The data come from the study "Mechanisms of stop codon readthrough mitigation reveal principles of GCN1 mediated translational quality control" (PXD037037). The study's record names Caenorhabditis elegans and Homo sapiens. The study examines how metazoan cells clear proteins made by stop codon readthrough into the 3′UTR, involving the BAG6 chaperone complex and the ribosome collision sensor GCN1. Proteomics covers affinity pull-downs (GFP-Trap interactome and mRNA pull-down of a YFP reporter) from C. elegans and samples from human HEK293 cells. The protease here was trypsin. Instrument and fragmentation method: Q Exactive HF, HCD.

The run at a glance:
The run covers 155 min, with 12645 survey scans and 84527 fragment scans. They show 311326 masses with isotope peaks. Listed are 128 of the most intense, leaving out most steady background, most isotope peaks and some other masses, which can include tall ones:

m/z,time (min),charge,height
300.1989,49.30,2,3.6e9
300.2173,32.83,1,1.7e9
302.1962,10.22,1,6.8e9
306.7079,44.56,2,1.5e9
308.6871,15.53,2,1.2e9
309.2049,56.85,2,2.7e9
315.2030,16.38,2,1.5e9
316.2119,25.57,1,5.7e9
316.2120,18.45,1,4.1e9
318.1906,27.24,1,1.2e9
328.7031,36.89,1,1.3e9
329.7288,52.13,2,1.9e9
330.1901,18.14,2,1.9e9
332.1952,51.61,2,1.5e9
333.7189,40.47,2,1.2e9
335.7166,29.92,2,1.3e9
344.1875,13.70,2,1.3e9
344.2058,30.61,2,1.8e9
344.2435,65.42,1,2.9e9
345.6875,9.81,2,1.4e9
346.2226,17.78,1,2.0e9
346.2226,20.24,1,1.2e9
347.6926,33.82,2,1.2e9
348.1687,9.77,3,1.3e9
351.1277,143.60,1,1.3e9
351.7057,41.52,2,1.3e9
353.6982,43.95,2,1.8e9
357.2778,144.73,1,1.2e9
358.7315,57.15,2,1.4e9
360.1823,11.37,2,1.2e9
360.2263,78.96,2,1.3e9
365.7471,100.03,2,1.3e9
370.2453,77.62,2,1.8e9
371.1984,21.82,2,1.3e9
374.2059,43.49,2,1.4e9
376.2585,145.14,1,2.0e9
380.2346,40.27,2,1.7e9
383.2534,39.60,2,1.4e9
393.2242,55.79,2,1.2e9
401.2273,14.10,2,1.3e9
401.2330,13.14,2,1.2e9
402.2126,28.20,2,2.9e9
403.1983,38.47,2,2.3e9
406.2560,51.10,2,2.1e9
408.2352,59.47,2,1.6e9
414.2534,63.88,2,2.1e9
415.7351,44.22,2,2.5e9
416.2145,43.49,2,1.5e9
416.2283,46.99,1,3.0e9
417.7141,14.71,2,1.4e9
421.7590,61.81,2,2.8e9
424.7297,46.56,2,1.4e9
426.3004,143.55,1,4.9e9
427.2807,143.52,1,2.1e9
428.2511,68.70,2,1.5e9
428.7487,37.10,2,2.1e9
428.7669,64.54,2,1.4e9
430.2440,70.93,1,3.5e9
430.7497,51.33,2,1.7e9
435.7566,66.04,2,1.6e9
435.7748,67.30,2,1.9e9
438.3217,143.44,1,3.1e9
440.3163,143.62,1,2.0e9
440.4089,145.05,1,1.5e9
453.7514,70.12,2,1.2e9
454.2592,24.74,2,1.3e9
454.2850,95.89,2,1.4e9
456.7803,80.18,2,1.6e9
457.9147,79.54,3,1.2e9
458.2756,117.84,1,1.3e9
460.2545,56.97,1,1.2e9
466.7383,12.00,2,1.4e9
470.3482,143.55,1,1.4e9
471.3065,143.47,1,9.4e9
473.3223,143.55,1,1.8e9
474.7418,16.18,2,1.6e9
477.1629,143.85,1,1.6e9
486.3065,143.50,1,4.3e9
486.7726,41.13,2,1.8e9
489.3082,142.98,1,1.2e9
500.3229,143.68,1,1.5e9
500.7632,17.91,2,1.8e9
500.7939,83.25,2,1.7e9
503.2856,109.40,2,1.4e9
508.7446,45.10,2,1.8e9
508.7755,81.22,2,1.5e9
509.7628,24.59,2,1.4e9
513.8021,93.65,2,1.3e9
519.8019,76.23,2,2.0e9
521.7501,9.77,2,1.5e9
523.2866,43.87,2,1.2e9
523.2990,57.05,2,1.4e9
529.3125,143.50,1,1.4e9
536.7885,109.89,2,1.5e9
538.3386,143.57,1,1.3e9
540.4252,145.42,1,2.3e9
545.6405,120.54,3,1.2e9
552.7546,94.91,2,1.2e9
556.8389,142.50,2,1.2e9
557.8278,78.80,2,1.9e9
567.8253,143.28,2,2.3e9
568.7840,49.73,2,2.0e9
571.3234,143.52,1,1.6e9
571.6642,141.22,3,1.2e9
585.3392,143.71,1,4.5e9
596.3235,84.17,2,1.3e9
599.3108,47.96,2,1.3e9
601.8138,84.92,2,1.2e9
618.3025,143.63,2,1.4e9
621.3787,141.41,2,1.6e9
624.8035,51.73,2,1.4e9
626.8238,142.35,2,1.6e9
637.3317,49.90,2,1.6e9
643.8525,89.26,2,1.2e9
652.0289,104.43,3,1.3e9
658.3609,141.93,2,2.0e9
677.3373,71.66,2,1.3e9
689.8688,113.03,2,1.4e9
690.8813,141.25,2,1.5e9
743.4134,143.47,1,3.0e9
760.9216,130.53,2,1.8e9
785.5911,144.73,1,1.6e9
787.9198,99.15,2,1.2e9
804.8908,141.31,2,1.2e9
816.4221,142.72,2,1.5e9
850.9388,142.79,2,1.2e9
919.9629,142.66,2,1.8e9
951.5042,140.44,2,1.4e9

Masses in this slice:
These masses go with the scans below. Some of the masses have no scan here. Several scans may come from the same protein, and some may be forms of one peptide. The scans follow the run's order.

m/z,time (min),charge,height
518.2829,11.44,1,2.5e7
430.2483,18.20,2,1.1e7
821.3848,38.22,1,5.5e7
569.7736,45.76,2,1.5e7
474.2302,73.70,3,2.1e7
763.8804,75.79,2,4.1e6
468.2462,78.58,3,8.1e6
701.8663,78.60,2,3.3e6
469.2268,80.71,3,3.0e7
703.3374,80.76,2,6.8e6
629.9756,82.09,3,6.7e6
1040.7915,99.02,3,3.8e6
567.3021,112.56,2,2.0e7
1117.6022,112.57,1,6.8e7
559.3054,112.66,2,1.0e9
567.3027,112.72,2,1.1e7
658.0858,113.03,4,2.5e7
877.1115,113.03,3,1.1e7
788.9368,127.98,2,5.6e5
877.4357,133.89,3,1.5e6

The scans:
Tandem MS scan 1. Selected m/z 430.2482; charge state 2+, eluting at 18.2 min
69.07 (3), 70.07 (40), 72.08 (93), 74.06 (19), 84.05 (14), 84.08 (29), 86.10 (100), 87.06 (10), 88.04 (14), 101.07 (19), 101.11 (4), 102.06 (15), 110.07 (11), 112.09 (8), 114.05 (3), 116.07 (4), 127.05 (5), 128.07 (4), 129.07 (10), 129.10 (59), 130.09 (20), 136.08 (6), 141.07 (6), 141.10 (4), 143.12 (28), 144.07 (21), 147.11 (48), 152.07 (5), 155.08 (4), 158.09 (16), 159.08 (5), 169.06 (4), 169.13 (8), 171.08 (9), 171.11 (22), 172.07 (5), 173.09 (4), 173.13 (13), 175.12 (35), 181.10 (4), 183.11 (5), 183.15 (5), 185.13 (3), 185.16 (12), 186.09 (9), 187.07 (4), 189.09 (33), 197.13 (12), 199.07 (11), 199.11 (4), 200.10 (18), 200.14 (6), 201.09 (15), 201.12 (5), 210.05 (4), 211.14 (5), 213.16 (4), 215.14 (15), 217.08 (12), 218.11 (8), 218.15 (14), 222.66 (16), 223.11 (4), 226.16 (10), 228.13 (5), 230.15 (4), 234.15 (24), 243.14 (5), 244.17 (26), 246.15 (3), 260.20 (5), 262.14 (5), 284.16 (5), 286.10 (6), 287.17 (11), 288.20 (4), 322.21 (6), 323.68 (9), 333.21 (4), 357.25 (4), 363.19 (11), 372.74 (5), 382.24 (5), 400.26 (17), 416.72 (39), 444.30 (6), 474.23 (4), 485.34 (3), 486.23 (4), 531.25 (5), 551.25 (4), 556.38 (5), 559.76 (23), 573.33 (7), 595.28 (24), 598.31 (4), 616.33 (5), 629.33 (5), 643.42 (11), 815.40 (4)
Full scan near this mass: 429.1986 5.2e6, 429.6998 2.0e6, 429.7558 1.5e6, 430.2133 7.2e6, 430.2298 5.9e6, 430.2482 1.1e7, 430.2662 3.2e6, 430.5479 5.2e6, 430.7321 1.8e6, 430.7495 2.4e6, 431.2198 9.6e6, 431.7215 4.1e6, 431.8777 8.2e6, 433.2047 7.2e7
First choice: DTSAKLPK
How sure: confident
From: Large ribosomal subunit protein eL6 (rpl-6, P47991)
Ion assignments:
70.07	P immonium
74.06	T immonium
84.08	K-NH3 immonium
86.10	L/I immonium
88.04	a1
101.11	K immonium
129.10	y1-H2O
130.09	y1-NH3
147.11	y1
189.09	a2
199.07	b2-H2O
217.08	b2
226.16	y2-H2O
244.17	y2
286.10	b3-H2O
287.17	int SAK
322.21	y6++
357.25	y3
372.74	y7++
400.26	int SAKL
485.34	y4
556.38	y5
598.31	b6-H2O
616.33	b6
643.42	y6

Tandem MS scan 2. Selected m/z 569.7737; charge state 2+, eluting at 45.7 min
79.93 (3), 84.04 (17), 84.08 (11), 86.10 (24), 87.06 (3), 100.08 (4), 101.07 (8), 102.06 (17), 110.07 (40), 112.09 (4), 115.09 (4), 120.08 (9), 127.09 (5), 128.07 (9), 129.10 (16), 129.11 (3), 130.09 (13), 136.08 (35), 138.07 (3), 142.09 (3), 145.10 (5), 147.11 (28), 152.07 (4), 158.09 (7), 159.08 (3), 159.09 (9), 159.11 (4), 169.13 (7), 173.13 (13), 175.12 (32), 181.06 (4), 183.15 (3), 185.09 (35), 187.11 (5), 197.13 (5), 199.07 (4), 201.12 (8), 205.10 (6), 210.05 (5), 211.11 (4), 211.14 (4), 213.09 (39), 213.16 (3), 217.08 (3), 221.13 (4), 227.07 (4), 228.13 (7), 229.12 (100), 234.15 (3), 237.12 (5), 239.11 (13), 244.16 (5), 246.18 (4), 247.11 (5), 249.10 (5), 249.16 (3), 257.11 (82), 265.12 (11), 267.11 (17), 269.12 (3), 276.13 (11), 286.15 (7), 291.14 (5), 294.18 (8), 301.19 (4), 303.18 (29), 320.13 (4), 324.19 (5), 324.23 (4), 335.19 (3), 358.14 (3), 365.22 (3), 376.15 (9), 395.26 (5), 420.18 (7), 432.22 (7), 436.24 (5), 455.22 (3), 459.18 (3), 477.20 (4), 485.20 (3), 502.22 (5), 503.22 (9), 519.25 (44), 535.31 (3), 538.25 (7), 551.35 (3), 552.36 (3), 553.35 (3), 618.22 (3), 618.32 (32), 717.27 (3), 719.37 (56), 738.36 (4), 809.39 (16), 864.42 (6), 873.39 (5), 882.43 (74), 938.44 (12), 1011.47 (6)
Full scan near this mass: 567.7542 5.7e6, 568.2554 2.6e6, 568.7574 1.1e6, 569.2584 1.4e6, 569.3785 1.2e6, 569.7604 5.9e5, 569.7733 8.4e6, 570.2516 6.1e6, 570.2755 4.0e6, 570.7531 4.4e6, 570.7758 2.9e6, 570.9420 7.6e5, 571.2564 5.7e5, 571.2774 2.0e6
First choice: [+26.0157]-TEYTVSEQR
How sure: likely
From: Large ribosomal subunit protein eL6 (rpl-6, P47991), if the peptide is right
Ion assignments:
84.04	E-H2O immonium
100.08	a1
101.07	Q immonium
102.06	E immonium
112.09	R-NH3 immonium
128.07	b1
129.11	R immonium
136.08	Y immonium
158.09	y1-NH3
159.11	int VS-CO
173.13	int TV-CO
175.12	y1
187.11	int VS
199.07	int SE-H2O
201.12	int TV
217.08	int SE
229.12	a2
237.12	int YT-CO
247.11	int YT-H2O
257.11	b2
265.12	int YT
286.15	y2-NH3
303.18	y2
420.18	b3
432.22	y3
502.22	y4-NH3
519.25	y4
618.32	y5
719.37	y6
864.42	y7-H2O
882.43	y7
1011.47	y8

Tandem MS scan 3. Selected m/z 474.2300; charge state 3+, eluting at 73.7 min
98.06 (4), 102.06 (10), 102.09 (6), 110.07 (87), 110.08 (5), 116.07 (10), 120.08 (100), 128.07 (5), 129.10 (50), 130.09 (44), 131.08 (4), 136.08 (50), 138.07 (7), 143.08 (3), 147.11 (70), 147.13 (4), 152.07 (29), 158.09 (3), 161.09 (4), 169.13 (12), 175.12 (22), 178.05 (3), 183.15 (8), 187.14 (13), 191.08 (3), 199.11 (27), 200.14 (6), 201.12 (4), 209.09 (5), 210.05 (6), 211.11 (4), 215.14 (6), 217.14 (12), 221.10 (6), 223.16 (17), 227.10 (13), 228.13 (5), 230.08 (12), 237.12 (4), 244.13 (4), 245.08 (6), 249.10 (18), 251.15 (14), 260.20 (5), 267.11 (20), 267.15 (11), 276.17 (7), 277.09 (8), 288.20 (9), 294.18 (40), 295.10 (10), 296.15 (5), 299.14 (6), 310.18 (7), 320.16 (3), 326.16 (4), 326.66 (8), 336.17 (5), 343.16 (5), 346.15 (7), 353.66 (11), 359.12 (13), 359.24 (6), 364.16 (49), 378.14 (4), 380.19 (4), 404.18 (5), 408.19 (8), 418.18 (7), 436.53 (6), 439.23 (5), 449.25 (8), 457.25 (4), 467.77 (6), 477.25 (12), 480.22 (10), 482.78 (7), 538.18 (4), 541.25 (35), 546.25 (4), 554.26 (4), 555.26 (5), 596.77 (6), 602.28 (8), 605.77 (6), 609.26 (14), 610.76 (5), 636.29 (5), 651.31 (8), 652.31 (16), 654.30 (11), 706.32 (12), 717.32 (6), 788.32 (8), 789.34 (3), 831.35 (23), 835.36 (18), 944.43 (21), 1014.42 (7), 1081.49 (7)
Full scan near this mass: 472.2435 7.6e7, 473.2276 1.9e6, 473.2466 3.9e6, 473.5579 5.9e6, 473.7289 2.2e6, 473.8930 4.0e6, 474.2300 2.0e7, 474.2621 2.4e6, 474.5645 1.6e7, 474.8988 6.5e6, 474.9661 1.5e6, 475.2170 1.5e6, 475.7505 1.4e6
First choice: no reliable match

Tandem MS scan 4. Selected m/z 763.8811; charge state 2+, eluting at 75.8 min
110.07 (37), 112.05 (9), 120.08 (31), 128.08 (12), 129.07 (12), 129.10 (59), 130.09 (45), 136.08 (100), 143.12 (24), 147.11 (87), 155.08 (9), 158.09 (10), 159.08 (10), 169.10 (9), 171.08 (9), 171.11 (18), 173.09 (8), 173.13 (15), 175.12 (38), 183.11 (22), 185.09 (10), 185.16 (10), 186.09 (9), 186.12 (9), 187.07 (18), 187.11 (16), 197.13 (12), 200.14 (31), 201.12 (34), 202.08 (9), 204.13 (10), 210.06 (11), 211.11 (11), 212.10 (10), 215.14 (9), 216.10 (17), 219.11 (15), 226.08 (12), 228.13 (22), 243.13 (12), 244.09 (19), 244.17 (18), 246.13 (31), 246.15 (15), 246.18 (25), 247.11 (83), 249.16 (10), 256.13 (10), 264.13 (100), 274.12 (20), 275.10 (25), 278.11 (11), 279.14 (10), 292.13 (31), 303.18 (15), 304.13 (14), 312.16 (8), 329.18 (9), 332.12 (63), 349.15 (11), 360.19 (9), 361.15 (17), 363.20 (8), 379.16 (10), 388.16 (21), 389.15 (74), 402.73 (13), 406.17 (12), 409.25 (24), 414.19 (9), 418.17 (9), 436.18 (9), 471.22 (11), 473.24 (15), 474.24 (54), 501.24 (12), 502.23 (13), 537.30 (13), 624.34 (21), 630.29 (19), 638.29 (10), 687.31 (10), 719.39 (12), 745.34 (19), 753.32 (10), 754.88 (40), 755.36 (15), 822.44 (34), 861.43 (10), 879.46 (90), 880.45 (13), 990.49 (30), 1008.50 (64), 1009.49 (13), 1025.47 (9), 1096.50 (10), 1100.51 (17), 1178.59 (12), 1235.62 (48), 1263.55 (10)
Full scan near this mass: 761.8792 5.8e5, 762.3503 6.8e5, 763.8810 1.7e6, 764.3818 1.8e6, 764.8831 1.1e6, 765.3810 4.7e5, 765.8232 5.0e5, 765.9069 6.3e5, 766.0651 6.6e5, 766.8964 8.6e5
First choice: QYGGIEGPTSQYVK
How sure: confident
From: Elongin-C (elc-1, Q9BKS1)
Ion assignments:
129.10	y1-H2O
130.09	y1-NH3
136.08	Y immonium
143.12	int GI-CO
147.11	y1
155.08	int GP
159.08	int EG-CO
171.11	int GI
187.07	int EG
215.14	int IE-CO
216.10	int SQ
228.13	int GGI
243.13	int IE
246.18	y2
256.13	int GPT
264.13	a2
274.12	b2-H2O
275.10	b2-NH3
278.11	int YGG
292.13	b2
332.12	b3-NH3
349.15	b3
379.16	int SQY
388.16	b4-H2O
389.15	b4-NH3
406.17	b4
409.25	y3
501.24	b5-H2O
502.23	b5-NH3
537.30	y4
624.34	y5
630.29	b6-H2O
687.31	b7-H2O
754.88	precursor-H2O++
755.36	precursor-NH3++
822.44	y7
861.43	y8-H2O
879.46	y8
990.49	y9-H2O
1008.50	y9
1100.51	b11-H2O
1178.59	y11
1235.62	y12
1263.55	b12-H2O

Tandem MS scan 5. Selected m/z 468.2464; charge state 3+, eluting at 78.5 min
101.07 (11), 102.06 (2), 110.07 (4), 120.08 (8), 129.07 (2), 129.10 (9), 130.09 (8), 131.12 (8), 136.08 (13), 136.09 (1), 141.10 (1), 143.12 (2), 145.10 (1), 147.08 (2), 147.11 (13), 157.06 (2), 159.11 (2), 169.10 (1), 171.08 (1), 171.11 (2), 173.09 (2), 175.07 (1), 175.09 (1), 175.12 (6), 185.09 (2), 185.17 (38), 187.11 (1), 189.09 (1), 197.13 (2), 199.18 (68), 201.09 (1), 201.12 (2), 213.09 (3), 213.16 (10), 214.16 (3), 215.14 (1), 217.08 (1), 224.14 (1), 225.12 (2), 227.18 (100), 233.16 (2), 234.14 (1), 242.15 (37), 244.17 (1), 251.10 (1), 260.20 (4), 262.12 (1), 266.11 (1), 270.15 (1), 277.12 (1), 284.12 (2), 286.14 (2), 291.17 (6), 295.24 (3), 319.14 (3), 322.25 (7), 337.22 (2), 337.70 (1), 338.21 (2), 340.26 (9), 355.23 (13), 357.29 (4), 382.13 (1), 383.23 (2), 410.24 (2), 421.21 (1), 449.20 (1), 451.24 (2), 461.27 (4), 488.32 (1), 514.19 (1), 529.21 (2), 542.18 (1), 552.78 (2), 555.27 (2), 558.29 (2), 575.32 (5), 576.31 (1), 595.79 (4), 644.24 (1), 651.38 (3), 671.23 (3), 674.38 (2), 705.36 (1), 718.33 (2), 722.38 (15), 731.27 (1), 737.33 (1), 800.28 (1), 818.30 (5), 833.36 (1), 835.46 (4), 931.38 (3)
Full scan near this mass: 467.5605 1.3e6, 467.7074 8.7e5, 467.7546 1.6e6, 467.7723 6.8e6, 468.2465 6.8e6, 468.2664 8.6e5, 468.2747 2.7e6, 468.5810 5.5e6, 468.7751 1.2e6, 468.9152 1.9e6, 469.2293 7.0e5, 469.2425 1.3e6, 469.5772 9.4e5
First choice: LVSSDDHEFIIK
How sure: probable
From: Elongin-C (elc-1, Q9BKS1)
Ion assignments:
102.06	E immonium
110.07	H immonium
120.08	F immonium
129.10	y1-H2O
130.09	y1-NH3
147.11	y1
185.17	a2
213.16	b2
260.20	y2
451.24	y7++
595.79	y10++

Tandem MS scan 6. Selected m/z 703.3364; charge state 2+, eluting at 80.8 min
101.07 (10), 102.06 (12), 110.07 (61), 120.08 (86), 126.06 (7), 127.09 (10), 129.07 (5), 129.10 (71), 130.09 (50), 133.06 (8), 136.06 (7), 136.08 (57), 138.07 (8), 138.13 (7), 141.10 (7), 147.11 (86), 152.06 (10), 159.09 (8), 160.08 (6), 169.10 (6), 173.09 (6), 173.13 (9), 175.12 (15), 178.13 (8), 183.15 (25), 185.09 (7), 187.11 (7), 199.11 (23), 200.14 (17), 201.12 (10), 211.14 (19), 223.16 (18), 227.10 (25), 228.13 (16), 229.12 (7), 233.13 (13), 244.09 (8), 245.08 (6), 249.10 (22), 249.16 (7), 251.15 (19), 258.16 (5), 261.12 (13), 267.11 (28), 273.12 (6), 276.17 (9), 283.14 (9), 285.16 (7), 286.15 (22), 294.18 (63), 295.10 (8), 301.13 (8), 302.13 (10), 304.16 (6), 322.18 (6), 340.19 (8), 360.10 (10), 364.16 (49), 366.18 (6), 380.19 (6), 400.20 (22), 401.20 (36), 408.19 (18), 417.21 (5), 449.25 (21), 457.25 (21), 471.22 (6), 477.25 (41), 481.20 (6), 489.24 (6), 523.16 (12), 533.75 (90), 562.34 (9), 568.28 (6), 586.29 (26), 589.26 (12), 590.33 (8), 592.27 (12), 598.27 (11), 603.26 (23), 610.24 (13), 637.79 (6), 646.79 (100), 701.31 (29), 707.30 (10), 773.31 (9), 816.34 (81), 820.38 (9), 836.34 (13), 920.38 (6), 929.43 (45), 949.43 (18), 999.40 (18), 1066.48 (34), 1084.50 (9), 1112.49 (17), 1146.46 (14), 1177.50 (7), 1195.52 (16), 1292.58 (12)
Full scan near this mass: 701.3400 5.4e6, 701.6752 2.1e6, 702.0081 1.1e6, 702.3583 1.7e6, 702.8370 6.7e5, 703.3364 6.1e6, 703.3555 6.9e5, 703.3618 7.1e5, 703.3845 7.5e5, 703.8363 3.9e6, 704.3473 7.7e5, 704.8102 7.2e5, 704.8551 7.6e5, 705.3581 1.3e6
First choice: IPEHIN[+0.9840]DEYFK
How sure: confident
From: Large ribosomal subunit protein eL6 (rpl-6, P47991)
Ion assignments:
102.06	E immonium
110.07	H immonium
120.08	F immonium
129.10	y1-H2O
130.09	y1-NH3
136.08	Y immonium
147.11	y1
183.15	a2
199.11	int PE-CO
201.12	int IN[+0.9840]-CO
211.14	b2
223.16	int HI-CO
227.10	int PE
229.12	int IN[+0.9840]
245.08	int DE
249.10	int EH-H2O
251.15	int HI
267.11	int EH
276.17	y2-H2O
294.18	y2
322.18	b3-H2O
340.19	b3
360.10	int N[+0.9840]DE
364.16	int PEH
366.18	int HIN[+0.9840]
380.19	int EHI
449.25	a4
457.25	y3
477.25	b4
481.20	int HIN[+0.9840]D
523.16	int N[+0.9840]DEY
533.75	y8++
562.34	a5
568.28	y4-H2O
586.29	y4
589.26	y9-H2O++
590.33	b5
592.27	int PEHIN[+0.9840]
598.27	y9++
637.79	y10-H2O++
646.79	y10++
701.31	y5
707.30	int PEHIN[+0.9840]D
816.34	y6
820.38	b7
929.43	y7
949.43	b8
1066.48	y8
1084.50	a9
1112.49	b9
1177.50	y9-H2O
1195.52	y9
1292.58	y10

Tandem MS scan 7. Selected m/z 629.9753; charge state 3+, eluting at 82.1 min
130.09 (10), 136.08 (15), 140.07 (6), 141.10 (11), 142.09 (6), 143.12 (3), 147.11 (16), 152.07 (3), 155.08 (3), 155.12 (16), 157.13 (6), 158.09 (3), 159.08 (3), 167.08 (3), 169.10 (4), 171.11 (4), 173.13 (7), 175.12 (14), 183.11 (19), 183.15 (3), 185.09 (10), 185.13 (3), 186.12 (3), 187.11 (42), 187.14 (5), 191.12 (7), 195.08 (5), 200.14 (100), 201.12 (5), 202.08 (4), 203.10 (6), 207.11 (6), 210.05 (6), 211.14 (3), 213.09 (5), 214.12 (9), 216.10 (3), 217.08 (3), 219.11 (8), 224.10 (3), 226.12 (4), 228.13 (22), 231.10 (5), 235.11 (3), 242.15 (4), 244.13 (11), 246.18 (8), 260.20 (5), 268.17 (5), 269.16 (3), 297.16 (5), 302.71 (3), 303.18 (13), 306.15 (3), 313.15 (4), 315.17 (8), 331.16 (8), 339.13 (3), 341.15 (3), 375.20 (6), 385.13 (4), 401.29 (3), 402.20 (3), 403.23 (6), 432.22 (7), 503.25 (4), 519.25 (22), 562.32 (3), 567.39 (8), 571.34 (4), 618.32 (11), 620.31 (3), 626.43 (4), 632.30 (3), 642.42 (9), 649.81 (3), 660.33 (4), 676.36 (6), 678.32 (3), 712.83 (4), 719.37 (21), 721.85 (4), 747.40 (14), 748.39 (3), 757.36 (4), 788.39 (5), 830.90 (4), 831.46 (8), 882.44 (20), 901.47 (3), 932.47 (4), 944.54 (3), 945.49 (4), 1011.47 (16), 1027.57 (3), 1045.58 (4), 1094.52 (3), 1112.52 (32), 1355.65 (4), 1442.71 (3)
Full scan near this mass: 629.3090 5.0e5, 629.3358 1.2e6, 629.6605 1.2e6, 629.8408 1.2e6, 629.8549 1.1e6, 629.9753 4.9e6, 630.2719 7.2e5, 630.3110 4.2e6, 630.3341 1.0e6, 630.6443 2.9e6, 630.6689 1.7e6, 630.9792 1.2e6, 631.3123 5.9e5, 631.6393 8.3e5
First choice: NIFASGK[+58.0055]TEYTVSEQR
How sure: likely
From: Large ribosomal subunit protein eL6 (rpl-6, P47991), if the peptide is right
Ion assignments:
136.08	Y immonium
158.09	y1-NH3
159.08	int AS
169.10	int VS-H2O
173.13	int TV-CO
175.12	y1
183.11	int TV-H2O
187.11	int VS
191.12	int FA-CO
200.14	a2
201.12	int TV
203.10	int TE-CO
213.09	int TE-H2O
216.10	int ASG
217.08	int SE
219.11	int FA
228.13	b2
231.10	int TE
244.13	int GK[+58.0055]
303.18	y2
306.15	int FAS
313.15	int SGK[+58.0055]-H2O
331.16	int SGK[+58.0055]
375.20	b3
402.20	int ASGK[+58.0055]
432.22	y3
519.25	y4
618.32	y5
649.81	y10++
678.32	y11++
712.83	y12-H2O++
719.37	y6
721.85	y12++
757.36	y13++
830.90	y14++
882.44	y7
1011.47	y8
1094.52	y9-H2O
1112.52	y9
1355.65	y11

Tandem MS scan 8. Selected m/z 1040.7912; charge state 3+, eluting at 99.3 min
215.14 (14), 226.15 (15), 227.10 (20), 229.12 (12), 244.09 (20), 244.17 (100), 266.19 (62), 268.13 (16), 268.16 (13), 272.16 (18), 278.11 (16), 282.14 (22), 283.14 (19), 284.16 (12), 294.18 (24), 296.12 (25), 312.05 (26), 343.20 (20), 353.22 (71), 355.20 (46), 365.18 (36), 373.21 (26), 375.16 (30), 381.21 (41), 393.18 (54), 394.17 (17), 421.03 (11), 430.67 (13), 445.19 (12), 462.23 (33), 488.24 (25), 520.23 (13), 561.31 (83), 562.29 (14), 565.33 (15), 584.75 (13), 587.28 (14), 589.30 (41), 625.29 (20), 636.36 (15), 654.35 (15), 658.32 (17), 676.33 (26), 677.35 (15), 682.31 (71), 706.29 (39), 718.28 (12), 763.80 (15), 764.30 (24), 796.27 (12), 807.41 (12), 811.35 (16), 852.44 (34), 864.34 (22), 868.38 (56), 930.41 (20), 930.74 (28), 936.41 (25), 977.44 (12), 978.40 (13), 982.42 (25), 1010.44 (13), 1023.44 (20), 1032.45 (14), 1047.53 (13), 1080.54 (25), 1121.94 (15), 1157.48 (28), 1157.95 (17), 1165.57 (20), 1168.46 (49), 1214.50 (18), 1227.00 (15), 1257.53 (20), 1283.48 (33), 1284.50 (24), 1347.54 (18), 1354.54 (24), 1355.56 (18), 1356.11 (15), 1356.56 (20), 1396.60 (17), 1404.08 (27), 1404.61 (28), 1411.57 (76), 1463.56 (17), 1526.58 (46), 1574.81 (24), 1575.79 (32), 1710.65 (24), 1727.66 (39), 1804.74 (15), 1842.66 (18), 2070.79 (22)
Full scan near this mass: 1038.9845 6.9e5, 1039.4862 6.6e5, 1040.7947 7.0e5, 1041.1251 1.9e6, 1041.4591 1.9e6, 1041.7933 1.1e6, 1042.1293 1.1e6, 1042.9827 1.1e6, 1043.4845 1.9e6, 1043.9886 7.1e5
First choice: EPSPPVSLAATDLDSNN[+0.9840]GADEGNGEGHDEPK
How sure: confident
From: ANK_REP_REGION domain-containing protein (CELE_R31.2, Q22015)
Ion assignments:
226.15	y2-H2O
227.10	b2
229.12	int DL
244.09	int N[+0.9840]GA
244.17	y2
272.16	int SLA
282.14	int PSP
284.16	int PVS
294.18	int PPV
296.12	b3-H2O
343.20	int SLAA
355.20	y3-H2O
373.21	y3
381.21	int SPPV
393.18	b4-H2O
445.19	int TDLD
488.24	y4
520.23	y10++
565.33	int PPVSLA
584.75	y11++
589.30	b6-H2O
625.29	y5
676.33	b7-H2O
682.31	y6
706.29	y14++
763.80	y15++
764.30	y15++ M+1
807.41	b8
811.35	y7
864.34	y17++
868.38	y8
936.41	y28+++
978.40	y19++
982.42	y9
1121.94	y22++
1157.48	y23++
1165.57	b12
1257.53	y25++
1354.54	y13
1355.56	y27++
1411.57	y14
1526.58	y15
1710.65	y17-NH3
1727.66	y17
2070.79	y20

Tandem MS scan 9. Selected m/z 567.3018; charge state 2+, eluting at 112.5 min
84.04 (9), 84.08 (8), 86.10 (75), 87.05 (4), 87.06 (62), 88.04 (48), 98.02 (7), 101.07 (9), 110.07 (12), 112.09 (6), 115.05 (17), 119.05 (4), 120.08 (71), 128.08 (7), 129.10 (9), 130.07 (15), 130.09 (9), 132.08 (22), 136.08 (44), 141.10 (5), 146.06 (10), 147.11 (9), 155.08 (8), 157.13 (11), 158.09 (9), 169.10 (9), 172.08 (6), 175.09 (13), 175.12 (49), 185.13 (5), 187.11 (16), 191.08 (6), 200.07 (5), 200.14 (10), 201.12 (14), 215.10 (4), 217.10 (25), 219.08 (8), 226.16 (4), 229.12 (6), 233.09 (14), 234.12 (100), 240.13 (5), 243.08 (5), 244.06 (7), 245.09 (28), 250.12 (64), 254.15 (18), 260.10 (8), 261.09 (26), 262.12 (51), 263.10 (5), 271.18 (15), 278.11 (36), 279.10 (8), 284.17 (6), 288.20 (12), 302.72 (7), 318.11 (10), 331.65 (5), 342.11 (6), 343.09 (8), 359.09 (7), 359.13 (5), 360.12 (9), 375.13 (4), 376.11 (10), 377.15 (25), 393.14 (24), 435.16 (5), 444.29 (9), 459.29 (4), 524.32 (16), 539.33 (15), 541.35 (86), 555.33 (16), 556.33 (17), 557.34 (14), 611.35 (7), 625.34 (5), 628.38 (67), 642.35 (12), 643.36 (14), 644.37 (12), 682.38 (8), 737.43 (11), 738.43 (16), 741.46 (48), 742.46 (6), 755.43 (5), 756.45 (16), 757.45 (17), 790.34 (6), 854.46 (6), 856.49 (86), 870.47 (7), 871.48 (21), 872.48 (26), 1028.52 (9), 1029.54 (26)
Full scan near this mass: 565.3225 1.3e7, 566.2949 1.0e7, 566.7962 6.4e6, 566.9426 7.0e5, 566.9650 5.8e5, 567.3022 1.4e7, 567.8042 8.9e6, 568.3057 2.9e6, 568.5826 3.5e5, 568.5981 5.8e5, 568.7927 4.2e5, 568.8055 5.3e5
First choice: unknown

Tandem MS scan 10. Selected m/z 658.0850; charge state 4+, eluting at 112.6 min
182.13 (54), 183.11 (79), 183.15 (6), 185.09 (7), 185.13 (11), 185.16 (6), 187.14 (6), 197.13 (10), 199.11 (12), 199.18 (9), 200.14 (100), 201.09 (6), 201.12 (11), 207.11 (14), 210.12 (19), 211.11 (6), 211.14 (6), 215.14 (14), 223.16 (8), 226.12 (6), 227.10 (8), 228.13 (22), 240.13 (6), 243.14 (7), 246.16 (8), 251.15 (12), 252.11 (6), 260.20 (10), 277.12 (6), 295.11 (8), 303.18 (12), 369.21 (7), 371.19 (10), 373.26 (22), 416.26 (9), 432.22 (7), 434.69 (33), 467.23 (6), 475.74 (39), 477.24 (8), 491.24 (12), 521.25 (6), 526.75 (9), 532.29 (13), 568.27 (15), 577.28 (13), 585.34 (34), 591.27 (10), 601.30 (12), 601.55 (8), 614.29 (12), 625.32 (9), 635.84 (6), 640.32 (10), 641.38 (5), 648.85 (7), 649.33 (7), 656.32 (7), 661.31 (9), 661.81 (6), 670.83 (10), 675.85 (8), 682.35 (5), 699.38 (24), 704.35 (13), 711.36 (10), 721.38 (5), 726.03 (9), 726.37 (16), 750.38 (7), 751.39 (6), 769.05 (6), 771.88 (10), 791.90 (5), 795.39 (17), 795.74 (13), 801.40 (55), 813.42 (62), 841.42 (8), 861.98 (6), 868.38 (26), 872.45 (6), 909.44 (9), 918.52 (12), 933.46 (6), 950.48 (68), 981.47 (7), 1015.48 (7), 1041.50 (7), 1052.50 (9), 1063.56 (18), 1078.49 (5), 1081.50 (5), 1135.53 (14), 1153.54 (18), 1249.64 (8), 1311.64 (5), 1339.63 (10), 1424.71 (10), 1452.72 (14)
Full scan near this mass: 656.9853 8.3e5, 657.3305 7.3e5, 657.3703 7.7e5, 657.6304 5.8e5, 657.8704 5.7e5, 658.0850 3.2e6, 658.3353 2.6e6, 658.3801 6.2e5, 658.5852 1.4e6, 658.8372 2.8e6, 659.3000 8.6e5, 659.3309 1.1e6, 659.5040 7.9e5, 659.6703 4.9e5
First choice: QVPEGREPSDLATWIHNNPDVVR
How sure: confident
From: ANK_REP_REGION domain-containing protein (CELE_R31.2, Q22015)
Ion assignments:
185.09	int PS
185.13	int LA
197.13	int VP
199.11	int PE-CO
200.14	a2
210.12	b2-H2O
211.11	b2-NH3
223.16	int IH-CO
227.10	int PE
228.13	b2
251.15	int IH
252.11	int HN
373.26	y3
467.23	y8-NH3++
475.74	y8++
532.29	y9++
585.34	y5
601.30	y21++++
601.55	y21++++ M+1
625.32	y10++
640.32	b12++
675.85	y11++
682.35	y6-NH3
699.38	y6
711.36	y12++
726.03	y19+++
726.37	y19+++ M+1
769.05	y20+++
801.40	y21+++
813.42	y7
933.46	y8-NH3
950.48	y8
1063.56	y9
1078.49	b10-NH3
1249.64	y10

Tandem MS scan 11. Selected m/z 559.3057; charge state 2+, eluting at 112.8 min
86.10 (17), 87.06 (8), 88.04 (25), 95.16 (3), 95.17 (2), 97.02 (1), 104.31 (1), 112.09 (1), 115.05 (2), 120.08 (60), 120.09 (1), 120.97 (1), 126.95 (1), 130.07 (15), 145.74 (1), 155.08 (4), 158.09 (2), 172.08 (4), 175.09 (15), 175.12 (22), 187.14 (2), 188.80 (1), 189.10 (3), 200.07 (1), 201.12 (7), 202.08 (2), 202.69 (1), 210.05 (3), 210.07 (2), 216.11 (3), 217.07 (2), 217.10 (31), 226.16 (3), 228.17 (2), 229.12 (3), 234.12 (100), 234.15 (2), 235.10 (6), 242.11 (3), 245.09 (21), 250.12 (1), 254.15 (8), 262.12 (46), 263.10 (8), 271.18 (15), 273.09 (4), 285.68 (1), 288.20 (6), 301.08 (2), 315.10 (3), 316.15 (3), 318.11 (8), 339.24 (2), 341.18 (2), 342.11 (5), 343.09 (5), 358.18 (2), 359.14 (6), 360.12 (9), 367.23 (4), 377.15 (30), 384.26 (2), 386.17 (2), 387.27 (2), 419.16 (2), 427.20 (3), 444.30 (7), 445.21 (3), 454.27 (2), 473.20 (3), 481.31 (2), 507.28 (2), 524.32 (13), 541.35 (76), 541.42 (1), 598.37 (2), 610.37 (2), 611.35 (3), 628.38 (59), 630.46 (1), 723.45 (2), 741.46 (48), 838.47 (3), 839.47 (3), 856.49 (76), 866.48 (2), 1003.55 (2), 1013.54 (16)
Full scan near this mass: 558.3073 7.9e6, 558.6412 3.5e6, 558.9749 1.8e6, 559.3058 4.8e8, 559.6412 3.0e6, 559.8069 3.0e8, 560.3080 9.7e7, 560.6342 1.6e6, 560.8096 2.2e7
First choice: NFDLSPGVLR
How sure: confident
From: Large ribosomal subunit protein eL6 (rpl-6, P47991)
Ion assignments:
86.10	L/I immonium
87.06	a1
88.04	D immonium
112.09	R-NH3 immonium
120.08	F immonium
155.08	int PG
158.09	y1-NH3
175.12	y1
201.12	int LS
229.12	int DL
234.12	a2
242.11	int SPG
245.09	b2-NH3
254.15	int PGV
262.12	b2
271.18	y5++
288.20	y2
316.15	int DLS
341.18	int SPGV
359.14	b3-H2O
360.12	b3-NH3
367.23	int PGVL
377.15	b3
387.27	y3
444.30	y4
473.20	b4-NH3
524.32	y5-NH3
541.35	y5
610.37	y6-H2O
611.35	y6-NH3
628.38	y6
723.45	y7-H2O
741.46	y7
838.47	y8-H2O
839.47	y8-NH3
856.49	y8

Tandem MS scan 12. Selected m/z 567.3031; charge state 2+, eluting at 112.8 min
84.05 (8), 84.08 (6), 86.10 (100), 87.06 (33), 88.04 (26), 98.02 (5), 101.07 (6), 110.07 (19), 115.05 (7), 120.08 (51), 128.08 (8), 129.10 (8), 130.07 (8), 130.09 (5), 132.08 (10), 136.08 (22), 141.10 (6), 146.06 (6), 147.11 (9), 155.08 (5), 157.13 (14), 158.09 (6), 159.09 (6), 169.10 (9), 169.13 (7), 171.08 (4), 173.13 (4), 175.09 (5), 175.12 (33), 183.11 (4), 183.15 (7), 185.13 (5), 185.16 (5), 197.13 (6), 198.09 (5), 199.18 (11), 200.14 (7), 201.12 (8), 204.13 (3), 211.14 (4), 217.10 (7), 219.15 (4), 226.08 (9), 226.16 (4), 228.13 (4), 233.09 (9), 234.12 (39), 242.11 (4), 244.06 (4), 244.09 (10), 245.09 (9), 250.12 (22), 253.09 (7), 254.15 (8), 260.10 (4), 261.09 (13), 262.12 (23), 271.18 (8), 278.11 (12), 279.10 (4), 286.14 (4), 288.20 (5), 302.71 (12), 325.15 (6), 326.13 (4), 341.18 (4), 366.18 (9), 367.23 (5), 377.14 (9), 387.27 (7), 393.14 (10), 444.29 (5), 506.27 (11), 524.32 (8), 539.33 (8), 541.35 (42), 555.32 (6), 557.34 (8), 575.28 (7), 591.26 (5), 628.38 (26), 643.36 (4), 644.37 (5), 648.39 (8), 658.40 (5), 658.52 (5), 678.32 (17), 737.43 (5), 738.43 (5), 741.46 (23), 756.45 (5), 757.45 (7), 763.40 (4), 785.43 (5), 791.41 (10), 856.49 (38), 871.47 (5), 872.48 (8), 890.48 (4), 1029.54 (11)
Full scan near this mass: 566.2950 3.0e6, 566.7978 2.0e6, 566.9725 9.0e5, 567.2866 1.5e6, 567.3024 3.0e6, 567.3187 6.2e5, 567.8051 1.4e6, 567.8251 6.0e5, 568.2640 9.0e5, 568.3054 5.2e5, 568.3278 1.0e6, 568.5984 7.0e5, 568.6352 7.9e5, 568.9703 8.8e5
First choice: unidentified

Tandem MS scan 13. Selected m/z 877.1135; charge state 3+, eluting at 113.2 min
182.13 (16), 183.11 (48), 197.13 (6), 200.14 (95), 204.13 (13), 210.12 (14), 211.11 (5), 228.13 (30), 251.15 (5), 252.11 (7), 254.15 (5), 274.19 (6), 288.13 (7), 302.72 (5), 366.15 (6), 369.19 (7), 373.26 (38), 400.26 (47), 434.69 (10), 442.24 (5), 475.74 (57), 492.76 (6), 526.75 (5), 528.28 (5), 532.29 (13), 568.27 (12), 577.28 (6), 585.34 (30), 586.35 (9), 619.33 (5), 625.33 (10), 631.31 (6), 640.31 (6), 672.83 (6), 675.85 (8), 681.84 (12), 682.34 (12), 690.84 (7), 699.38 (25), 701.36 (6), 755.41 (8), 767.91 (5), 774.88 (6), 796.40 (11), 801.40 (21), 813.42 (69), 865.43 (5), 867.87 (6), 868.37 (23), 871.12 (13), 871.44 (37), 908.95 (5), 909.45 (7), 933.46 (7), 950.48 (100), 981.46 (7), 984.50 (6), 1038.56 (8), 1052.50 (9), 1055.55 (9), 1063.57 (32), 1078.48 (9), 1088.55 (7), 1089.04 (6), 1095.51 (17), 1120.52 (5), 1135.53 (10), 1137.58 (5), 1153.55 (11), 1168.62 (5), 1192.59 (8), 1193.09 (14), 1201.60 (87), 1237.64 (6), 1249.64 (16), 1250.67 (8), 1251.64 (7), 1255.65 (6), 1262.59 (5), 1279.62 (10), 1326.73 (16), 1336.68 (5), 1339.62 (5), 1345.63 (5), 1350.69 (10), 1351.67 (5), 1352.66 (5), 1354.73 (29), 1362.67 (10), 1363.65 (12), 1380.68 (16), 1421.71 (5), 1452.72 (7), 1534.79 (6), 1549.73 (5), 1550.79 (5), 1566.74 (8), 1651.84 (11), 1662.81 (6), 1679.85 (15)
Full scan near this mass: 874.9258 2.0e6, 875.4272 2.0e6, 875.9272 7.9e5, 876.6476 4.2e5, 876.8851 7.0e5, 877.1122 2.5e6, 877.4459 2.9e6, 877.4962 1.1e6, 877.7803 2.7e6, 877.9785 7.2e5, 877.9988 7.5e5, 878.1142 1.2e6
Same neutral mass as scan 10, at another charge. The peaks in common include that scan's y8, y8++, y9, y9++, y10, y10++, y11++ and y21+++.
First choice: QVPEGREPSDLATWIHNNPDVVR
How sure: confident
From: ANK_REP_REGION domain-containing protein (CELE_R31.2, Q22015)
Ion assignments:
197.13	int VP
200.14	a2
210.12	b2-H2O
211.11	b2-NH3
228.13	b2
251.15	int IH
252.11	int HN
274.19	y2
288.13	int TW
366.15	int HNN
373.26	y3
475.74	y8++
532.29	y9++
585.34	y5
625.33	y10++
631.31	b12-H2O++
640.31	b12++
675.85	y11++
681.84	b13-H2O++
682.34	y6-NH3
690.84	b13++
699.38	y6
767.91	y13++
774.88	b14-H2O++
796.40	b7
801.40	y21+++
813.42	y7
871.12	precursor-H2O+++
871.44	precursor-NH3+++
908.95	b16++
909.45	b16++ M+1
933.46	y8-NH3
950.48	y8
1063.57	y9
1078.48	b10-NH3
1088.55	y19++
1095.51	b10
1120.52	b20-NH3++
1192.59	y21-H2O++
1193.09	y21-NH3++
1201.60	y21++
1249.64	y10
1262.59	b12-NH3
1279.62	b12
1350.69	y11
1362.67	b13-H2O
1363.65	b13-NH3
1380.68	b13
1421.71	y12
1534.79	y13
1549.73	b14-NH3
1566.74	b14
1651.84	a15
1662.81	b15-NH3
1679.85	b15

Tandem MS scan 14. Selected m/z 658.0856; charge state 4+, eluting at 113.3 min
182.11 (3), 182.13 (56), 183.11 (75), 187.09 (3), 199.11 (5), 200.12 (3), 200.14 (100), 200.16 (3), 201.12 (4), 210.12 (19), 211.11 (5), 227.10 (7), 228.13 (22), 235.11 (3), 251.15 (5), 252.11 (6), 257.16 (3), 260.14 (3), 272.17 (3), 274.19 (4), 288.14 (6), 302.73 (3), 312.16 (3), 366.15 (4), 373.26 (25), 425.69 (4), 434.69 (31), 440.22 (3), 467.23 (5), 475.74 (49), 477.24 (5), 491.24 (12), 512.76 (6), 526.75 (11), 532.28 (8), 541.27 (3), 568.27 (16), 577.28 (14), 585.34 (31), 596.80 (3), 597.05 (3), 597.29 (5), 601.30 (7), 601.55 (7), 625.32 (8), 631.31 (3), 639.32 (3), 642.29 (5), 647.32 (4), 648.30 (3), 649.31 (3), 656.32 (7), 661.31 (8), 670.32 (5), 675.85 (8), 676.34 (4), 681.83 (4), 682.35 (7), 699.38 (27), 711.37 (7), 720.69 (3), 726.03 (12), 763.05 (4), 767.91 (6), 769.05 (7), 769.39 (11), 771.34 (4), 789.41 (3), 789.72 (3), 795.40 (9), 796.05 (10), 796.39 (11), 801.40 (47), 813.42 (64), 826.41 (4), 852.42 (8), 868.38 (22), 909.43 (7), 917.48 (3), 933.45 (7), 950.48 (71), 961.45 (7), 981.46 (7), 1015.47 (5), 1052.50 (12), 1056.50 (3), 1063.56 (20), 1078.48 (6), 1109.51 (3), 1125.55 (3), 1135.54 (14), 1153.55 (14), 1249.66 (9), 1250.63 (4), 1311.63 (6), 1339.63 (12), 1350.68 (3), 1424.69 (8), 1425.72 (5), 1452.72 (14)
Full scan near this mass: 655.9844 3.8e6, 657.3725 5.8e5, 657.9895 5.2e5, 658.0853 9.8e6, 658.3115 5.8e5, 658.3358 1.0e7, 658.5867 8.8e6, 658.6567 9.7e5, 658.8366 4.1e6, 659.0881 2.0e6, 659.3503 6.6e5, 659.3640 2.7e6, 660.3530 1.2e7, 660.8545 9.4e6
The same precursor as scan 10. Shared peaks include scan 10's y10, y10++, y11++, y12++, y19+++, y20+++, y21+++ and y21++++.
First choice: QVPEGREPSDLATWIHNNPDVVR
How sure: confident
From: ANK_REP_REGION domain-containing protein (CELE_R31.2, Q22015)
Ion assignments:
199.11	int PE-CO
200.14	a2
210.12	b2-H2O
211.11	b2-NH3
227.10	int PE
228.13	b2
251.15	int IH
252.11	int HN
257.16	y2-NH3
260.14	int TW-CO
274.19	y2
288.14	int TW
312.16	int PDV
366.15	int HNN
373.26	y3
440.22	int PEGR
467.23	y8-NH3++
475.74	y8++
532.28	y9++
585.34	y5
601.30	y21++++
601.55	y21++++ M+1
625.32	y10++
631.31	b12-H2O++
675.85	y11++
681.83	b13-H2O++
682.35	y6-NH3
699.38	y6
711.37	y12++
726.03	y19+++
767.91	y13++
769.05	y20+++
769.39	y20+++ M+1
796.39	b7
801.40	y21+++
813.42	y7
917.48	y16++
933.45	y8-NH3
950.48	y8
1063.56	y9
1078.48	b10-NH3
1249.66	y10
1350.68	y11

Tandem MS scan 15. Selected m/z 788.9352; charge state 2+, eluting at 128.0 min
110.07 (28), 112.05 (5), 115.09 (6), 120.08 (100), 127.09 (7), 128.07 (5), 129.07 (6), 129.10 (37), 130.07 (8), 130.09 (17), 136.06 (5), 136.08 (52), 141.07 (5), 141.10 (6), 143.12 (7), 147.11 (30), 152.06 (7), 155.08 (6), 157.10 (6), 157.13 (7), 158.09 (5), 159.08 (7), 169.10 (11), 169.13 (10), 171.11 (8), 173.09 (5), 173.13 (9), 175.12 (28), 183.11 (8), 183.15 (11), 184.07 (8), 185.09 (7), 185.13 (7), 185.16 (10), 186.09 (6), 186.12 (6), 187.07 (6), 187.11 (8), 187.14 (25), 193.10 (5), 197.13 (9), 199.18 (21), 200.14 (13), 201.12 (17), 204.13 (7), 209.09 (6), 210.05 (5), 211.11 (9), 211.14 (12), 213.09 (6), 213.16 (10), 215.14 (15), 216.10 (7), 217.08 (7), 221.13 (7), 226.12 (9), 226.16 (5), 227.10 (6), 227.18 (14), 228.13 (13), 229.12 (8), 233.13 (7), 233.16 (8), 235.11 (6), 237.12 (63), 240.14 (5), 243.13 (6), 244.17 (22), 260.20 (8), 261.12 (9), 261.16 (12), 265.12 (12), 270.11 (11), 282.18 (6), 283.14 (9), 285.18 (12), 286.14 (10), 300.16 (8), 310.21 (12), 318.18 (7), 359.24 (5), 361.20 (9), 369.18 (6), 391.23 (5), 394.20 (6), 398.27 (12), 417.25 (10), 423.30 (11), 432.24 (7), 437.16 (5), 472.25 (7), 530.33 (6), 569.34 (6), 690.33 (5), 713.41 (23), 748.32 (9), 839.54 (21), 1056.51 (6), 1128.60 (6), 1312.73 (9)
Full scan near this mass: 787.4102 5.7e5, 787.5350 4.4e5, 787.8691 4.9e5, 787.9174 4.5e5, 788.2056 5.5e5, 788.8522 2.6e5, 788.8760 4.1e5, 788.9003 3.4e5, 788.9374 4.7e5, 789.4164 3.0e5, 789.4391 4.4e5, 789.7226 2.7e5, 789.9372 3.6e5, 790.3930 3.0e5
First choice: TYGDTSIPIVIVGNK
How sure: confident
From: GTP-binding protein Rheb homolog 1 (rheb-1, P34443)
Ion assignments:
129.10	y1-H2O
130.09	y1-NH3
136.08	Y immonium
147.11	y1
237.12	a2
261.16	y2
265.12	b2
310.21	int PIV
318.18	y3
417.25	y4
423.30	int IPIV
437.16	b4
530.33	y5
839.54	y8

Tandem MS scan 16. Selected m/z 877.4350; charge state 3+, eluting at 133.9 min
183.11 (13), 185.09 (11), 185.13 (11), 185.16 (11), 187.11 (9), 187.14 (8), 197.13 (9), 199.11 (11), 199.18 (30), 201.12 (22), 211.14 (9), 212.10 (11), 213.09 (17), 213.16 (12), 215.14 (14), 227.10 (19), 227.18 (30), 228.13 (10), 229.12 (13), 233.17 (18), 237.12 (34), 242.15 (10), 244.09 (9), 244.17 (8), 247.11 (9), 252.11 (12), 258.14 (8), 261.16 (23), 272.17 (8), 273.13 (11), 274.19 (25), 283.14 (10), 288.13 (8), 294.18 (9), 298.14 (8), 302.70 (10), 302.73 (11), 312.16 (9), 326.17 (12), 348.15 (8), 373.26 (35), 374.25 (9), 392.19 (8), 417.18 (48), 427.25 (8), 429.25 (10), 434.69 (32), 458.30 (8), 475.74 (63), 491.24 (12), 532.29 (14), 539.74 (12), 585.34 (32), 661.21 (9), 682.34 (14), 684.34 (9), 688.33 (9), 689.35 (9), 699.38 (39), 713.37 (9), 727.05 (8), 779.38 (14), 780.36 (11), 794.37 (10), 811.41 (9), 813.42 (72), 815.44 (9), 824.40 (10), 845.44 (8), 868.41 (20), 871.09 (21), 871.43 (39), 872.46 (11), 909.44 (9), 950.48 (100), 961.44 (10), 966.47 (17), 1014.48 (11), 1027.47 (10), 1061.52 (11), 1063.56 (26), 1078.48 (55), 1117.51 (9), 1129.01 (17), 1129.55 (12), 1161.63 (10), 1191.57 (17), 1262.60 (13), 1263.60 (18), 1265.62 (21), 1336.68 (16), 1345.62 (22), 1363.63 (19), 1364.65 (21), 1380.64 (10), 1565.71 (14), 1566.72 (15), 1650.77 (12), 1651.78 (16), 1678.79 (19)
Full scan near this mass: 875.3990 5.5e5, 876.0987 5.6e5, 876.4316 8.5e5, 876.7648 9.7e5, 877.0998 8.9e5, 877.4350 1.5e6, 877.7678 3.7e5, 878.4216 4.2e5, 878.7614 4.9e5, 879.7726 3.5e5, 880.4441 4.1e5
Compared with scan 13, this peptide measures about 0.96 Da heavier. Recurring here: that scan's y3, y5, y6, y7, y8, y8++, y9 and y9++. Shifted by that mass, divided by the ion's charge: that scan's b16++ to 909.44.
First choice: Q[+0.9840]VPEGREPSDLATWIHNNPDVVR
How sure: probable
From: ANK_REP_REGION domain-containing protein (CELE_R31.2, Q22015)
Ion assignments:
185.09	int PS
185.13	int LA
197.13	int VP
199.11	int PE-CO
201.12	a2
212.10	int NP
213.09	int PD
227.10	int PE
229.12	b2
252.11	int HN
274.19	y2
288.13	int TW
312.16	int PDV
326.17	b3
373.26	y3
475.74	y8++
491.24	b9++
532.29	y9++
539.74	b10-H2O++
585.34	y5
682.34	y6-NH3
699.38	y6
779.38	b7-H2O
780.36	b7-NH3
813.42	y7
871.43	precursor-H2O+++
909.44	b16++
950.48	y8
966.47	b17++
1014.48	b18-H2O++
1063.56	y9
1078.48	b10-H2O
1129.55	b20++
1191.57	b11-H2O
1262.60	b12-H2O
1263.60	b12-NH3
1363.63	b13-H2O
1364.65	b13-NH3

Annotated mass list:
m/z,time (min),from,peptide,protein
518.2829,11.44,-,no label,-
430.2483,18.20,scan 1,DTSAKLPK,rpl-6
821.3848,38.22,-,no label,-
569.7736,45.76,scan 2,[+26.0157]-TEYTVSEQR (uncertain),"rpl-6, if the peptide is right"
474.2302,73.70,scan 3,no label,-
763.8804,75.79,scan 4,QYGGIEGPTSQYVK,elc-1
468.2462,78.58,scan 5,LVSSDDHEFIIK,elc-1
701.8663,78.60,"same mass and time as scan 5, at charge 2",LVSSDDHEFIIK,elc-1
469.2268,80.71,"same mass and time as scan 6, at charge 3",IPEHIN[+0.9840]DEYFK,rpl-6
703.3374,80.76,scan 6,IPEHIN[+0.9840]DEYFK,rpl-6
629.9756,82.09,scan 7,NIFASGK[+58.0055]TEYTVSEQR (uncertain),"rpl-6, if the peptide is right"
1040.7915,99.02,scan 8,EPSPPVSLAATDLDSNN[+0.9840]GADEGNGEGHDEPK,ANK_REP_REGION domain-containing protein (Q22015)
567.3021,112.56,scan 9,no label,-
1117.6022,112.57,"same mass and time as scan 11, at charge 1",NFDLSPGVLR,rpl-6
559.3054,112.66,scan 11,NFDLSPGVLR,rpl-6
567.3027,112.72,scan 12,no label,-
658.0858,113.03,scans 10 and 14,QVPEGREPSDLATWIHNNPDVVR,ANK_REP_REGION domain-containing protein (Q22015)
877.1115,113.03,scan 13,QVPEGREPSDLATWIHNNPDVVR,ANK_REP_REGION domain-containing protein (Q22015)
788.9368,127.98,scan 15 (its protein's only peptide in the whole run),TYGDTSIPIVIVGNK,rheb-1 (rests on one peptide)
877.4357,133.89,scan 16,Q[+0.9840]VPEGREPSDLATWIHNNPDVVR,ANK_REP_REGION domain-containing protein (Q22015)

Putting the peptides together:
- Scans 1, 6 and 11: 3 peptides of Large ribosomal subunit protein eL6 (rpl-6, P47991). These scans cover residues 13-22, 42-49 and 136-146 of its 217 residues. Scans 2 and 7 may belong here too.
- Scans 4 and 5: 2 peptides of Elongin-C (elc-1, Q9BKS1). These scans cover residues 19-44 of its 124 residues.
- Scans 8, 10, 13, 14 and 16: 2 peptides of ANK_REP_REGION domain-containing protein (CELE_R31.2, Q22015). These scans cover residues 324-354 and 443-465 of its 489 residues.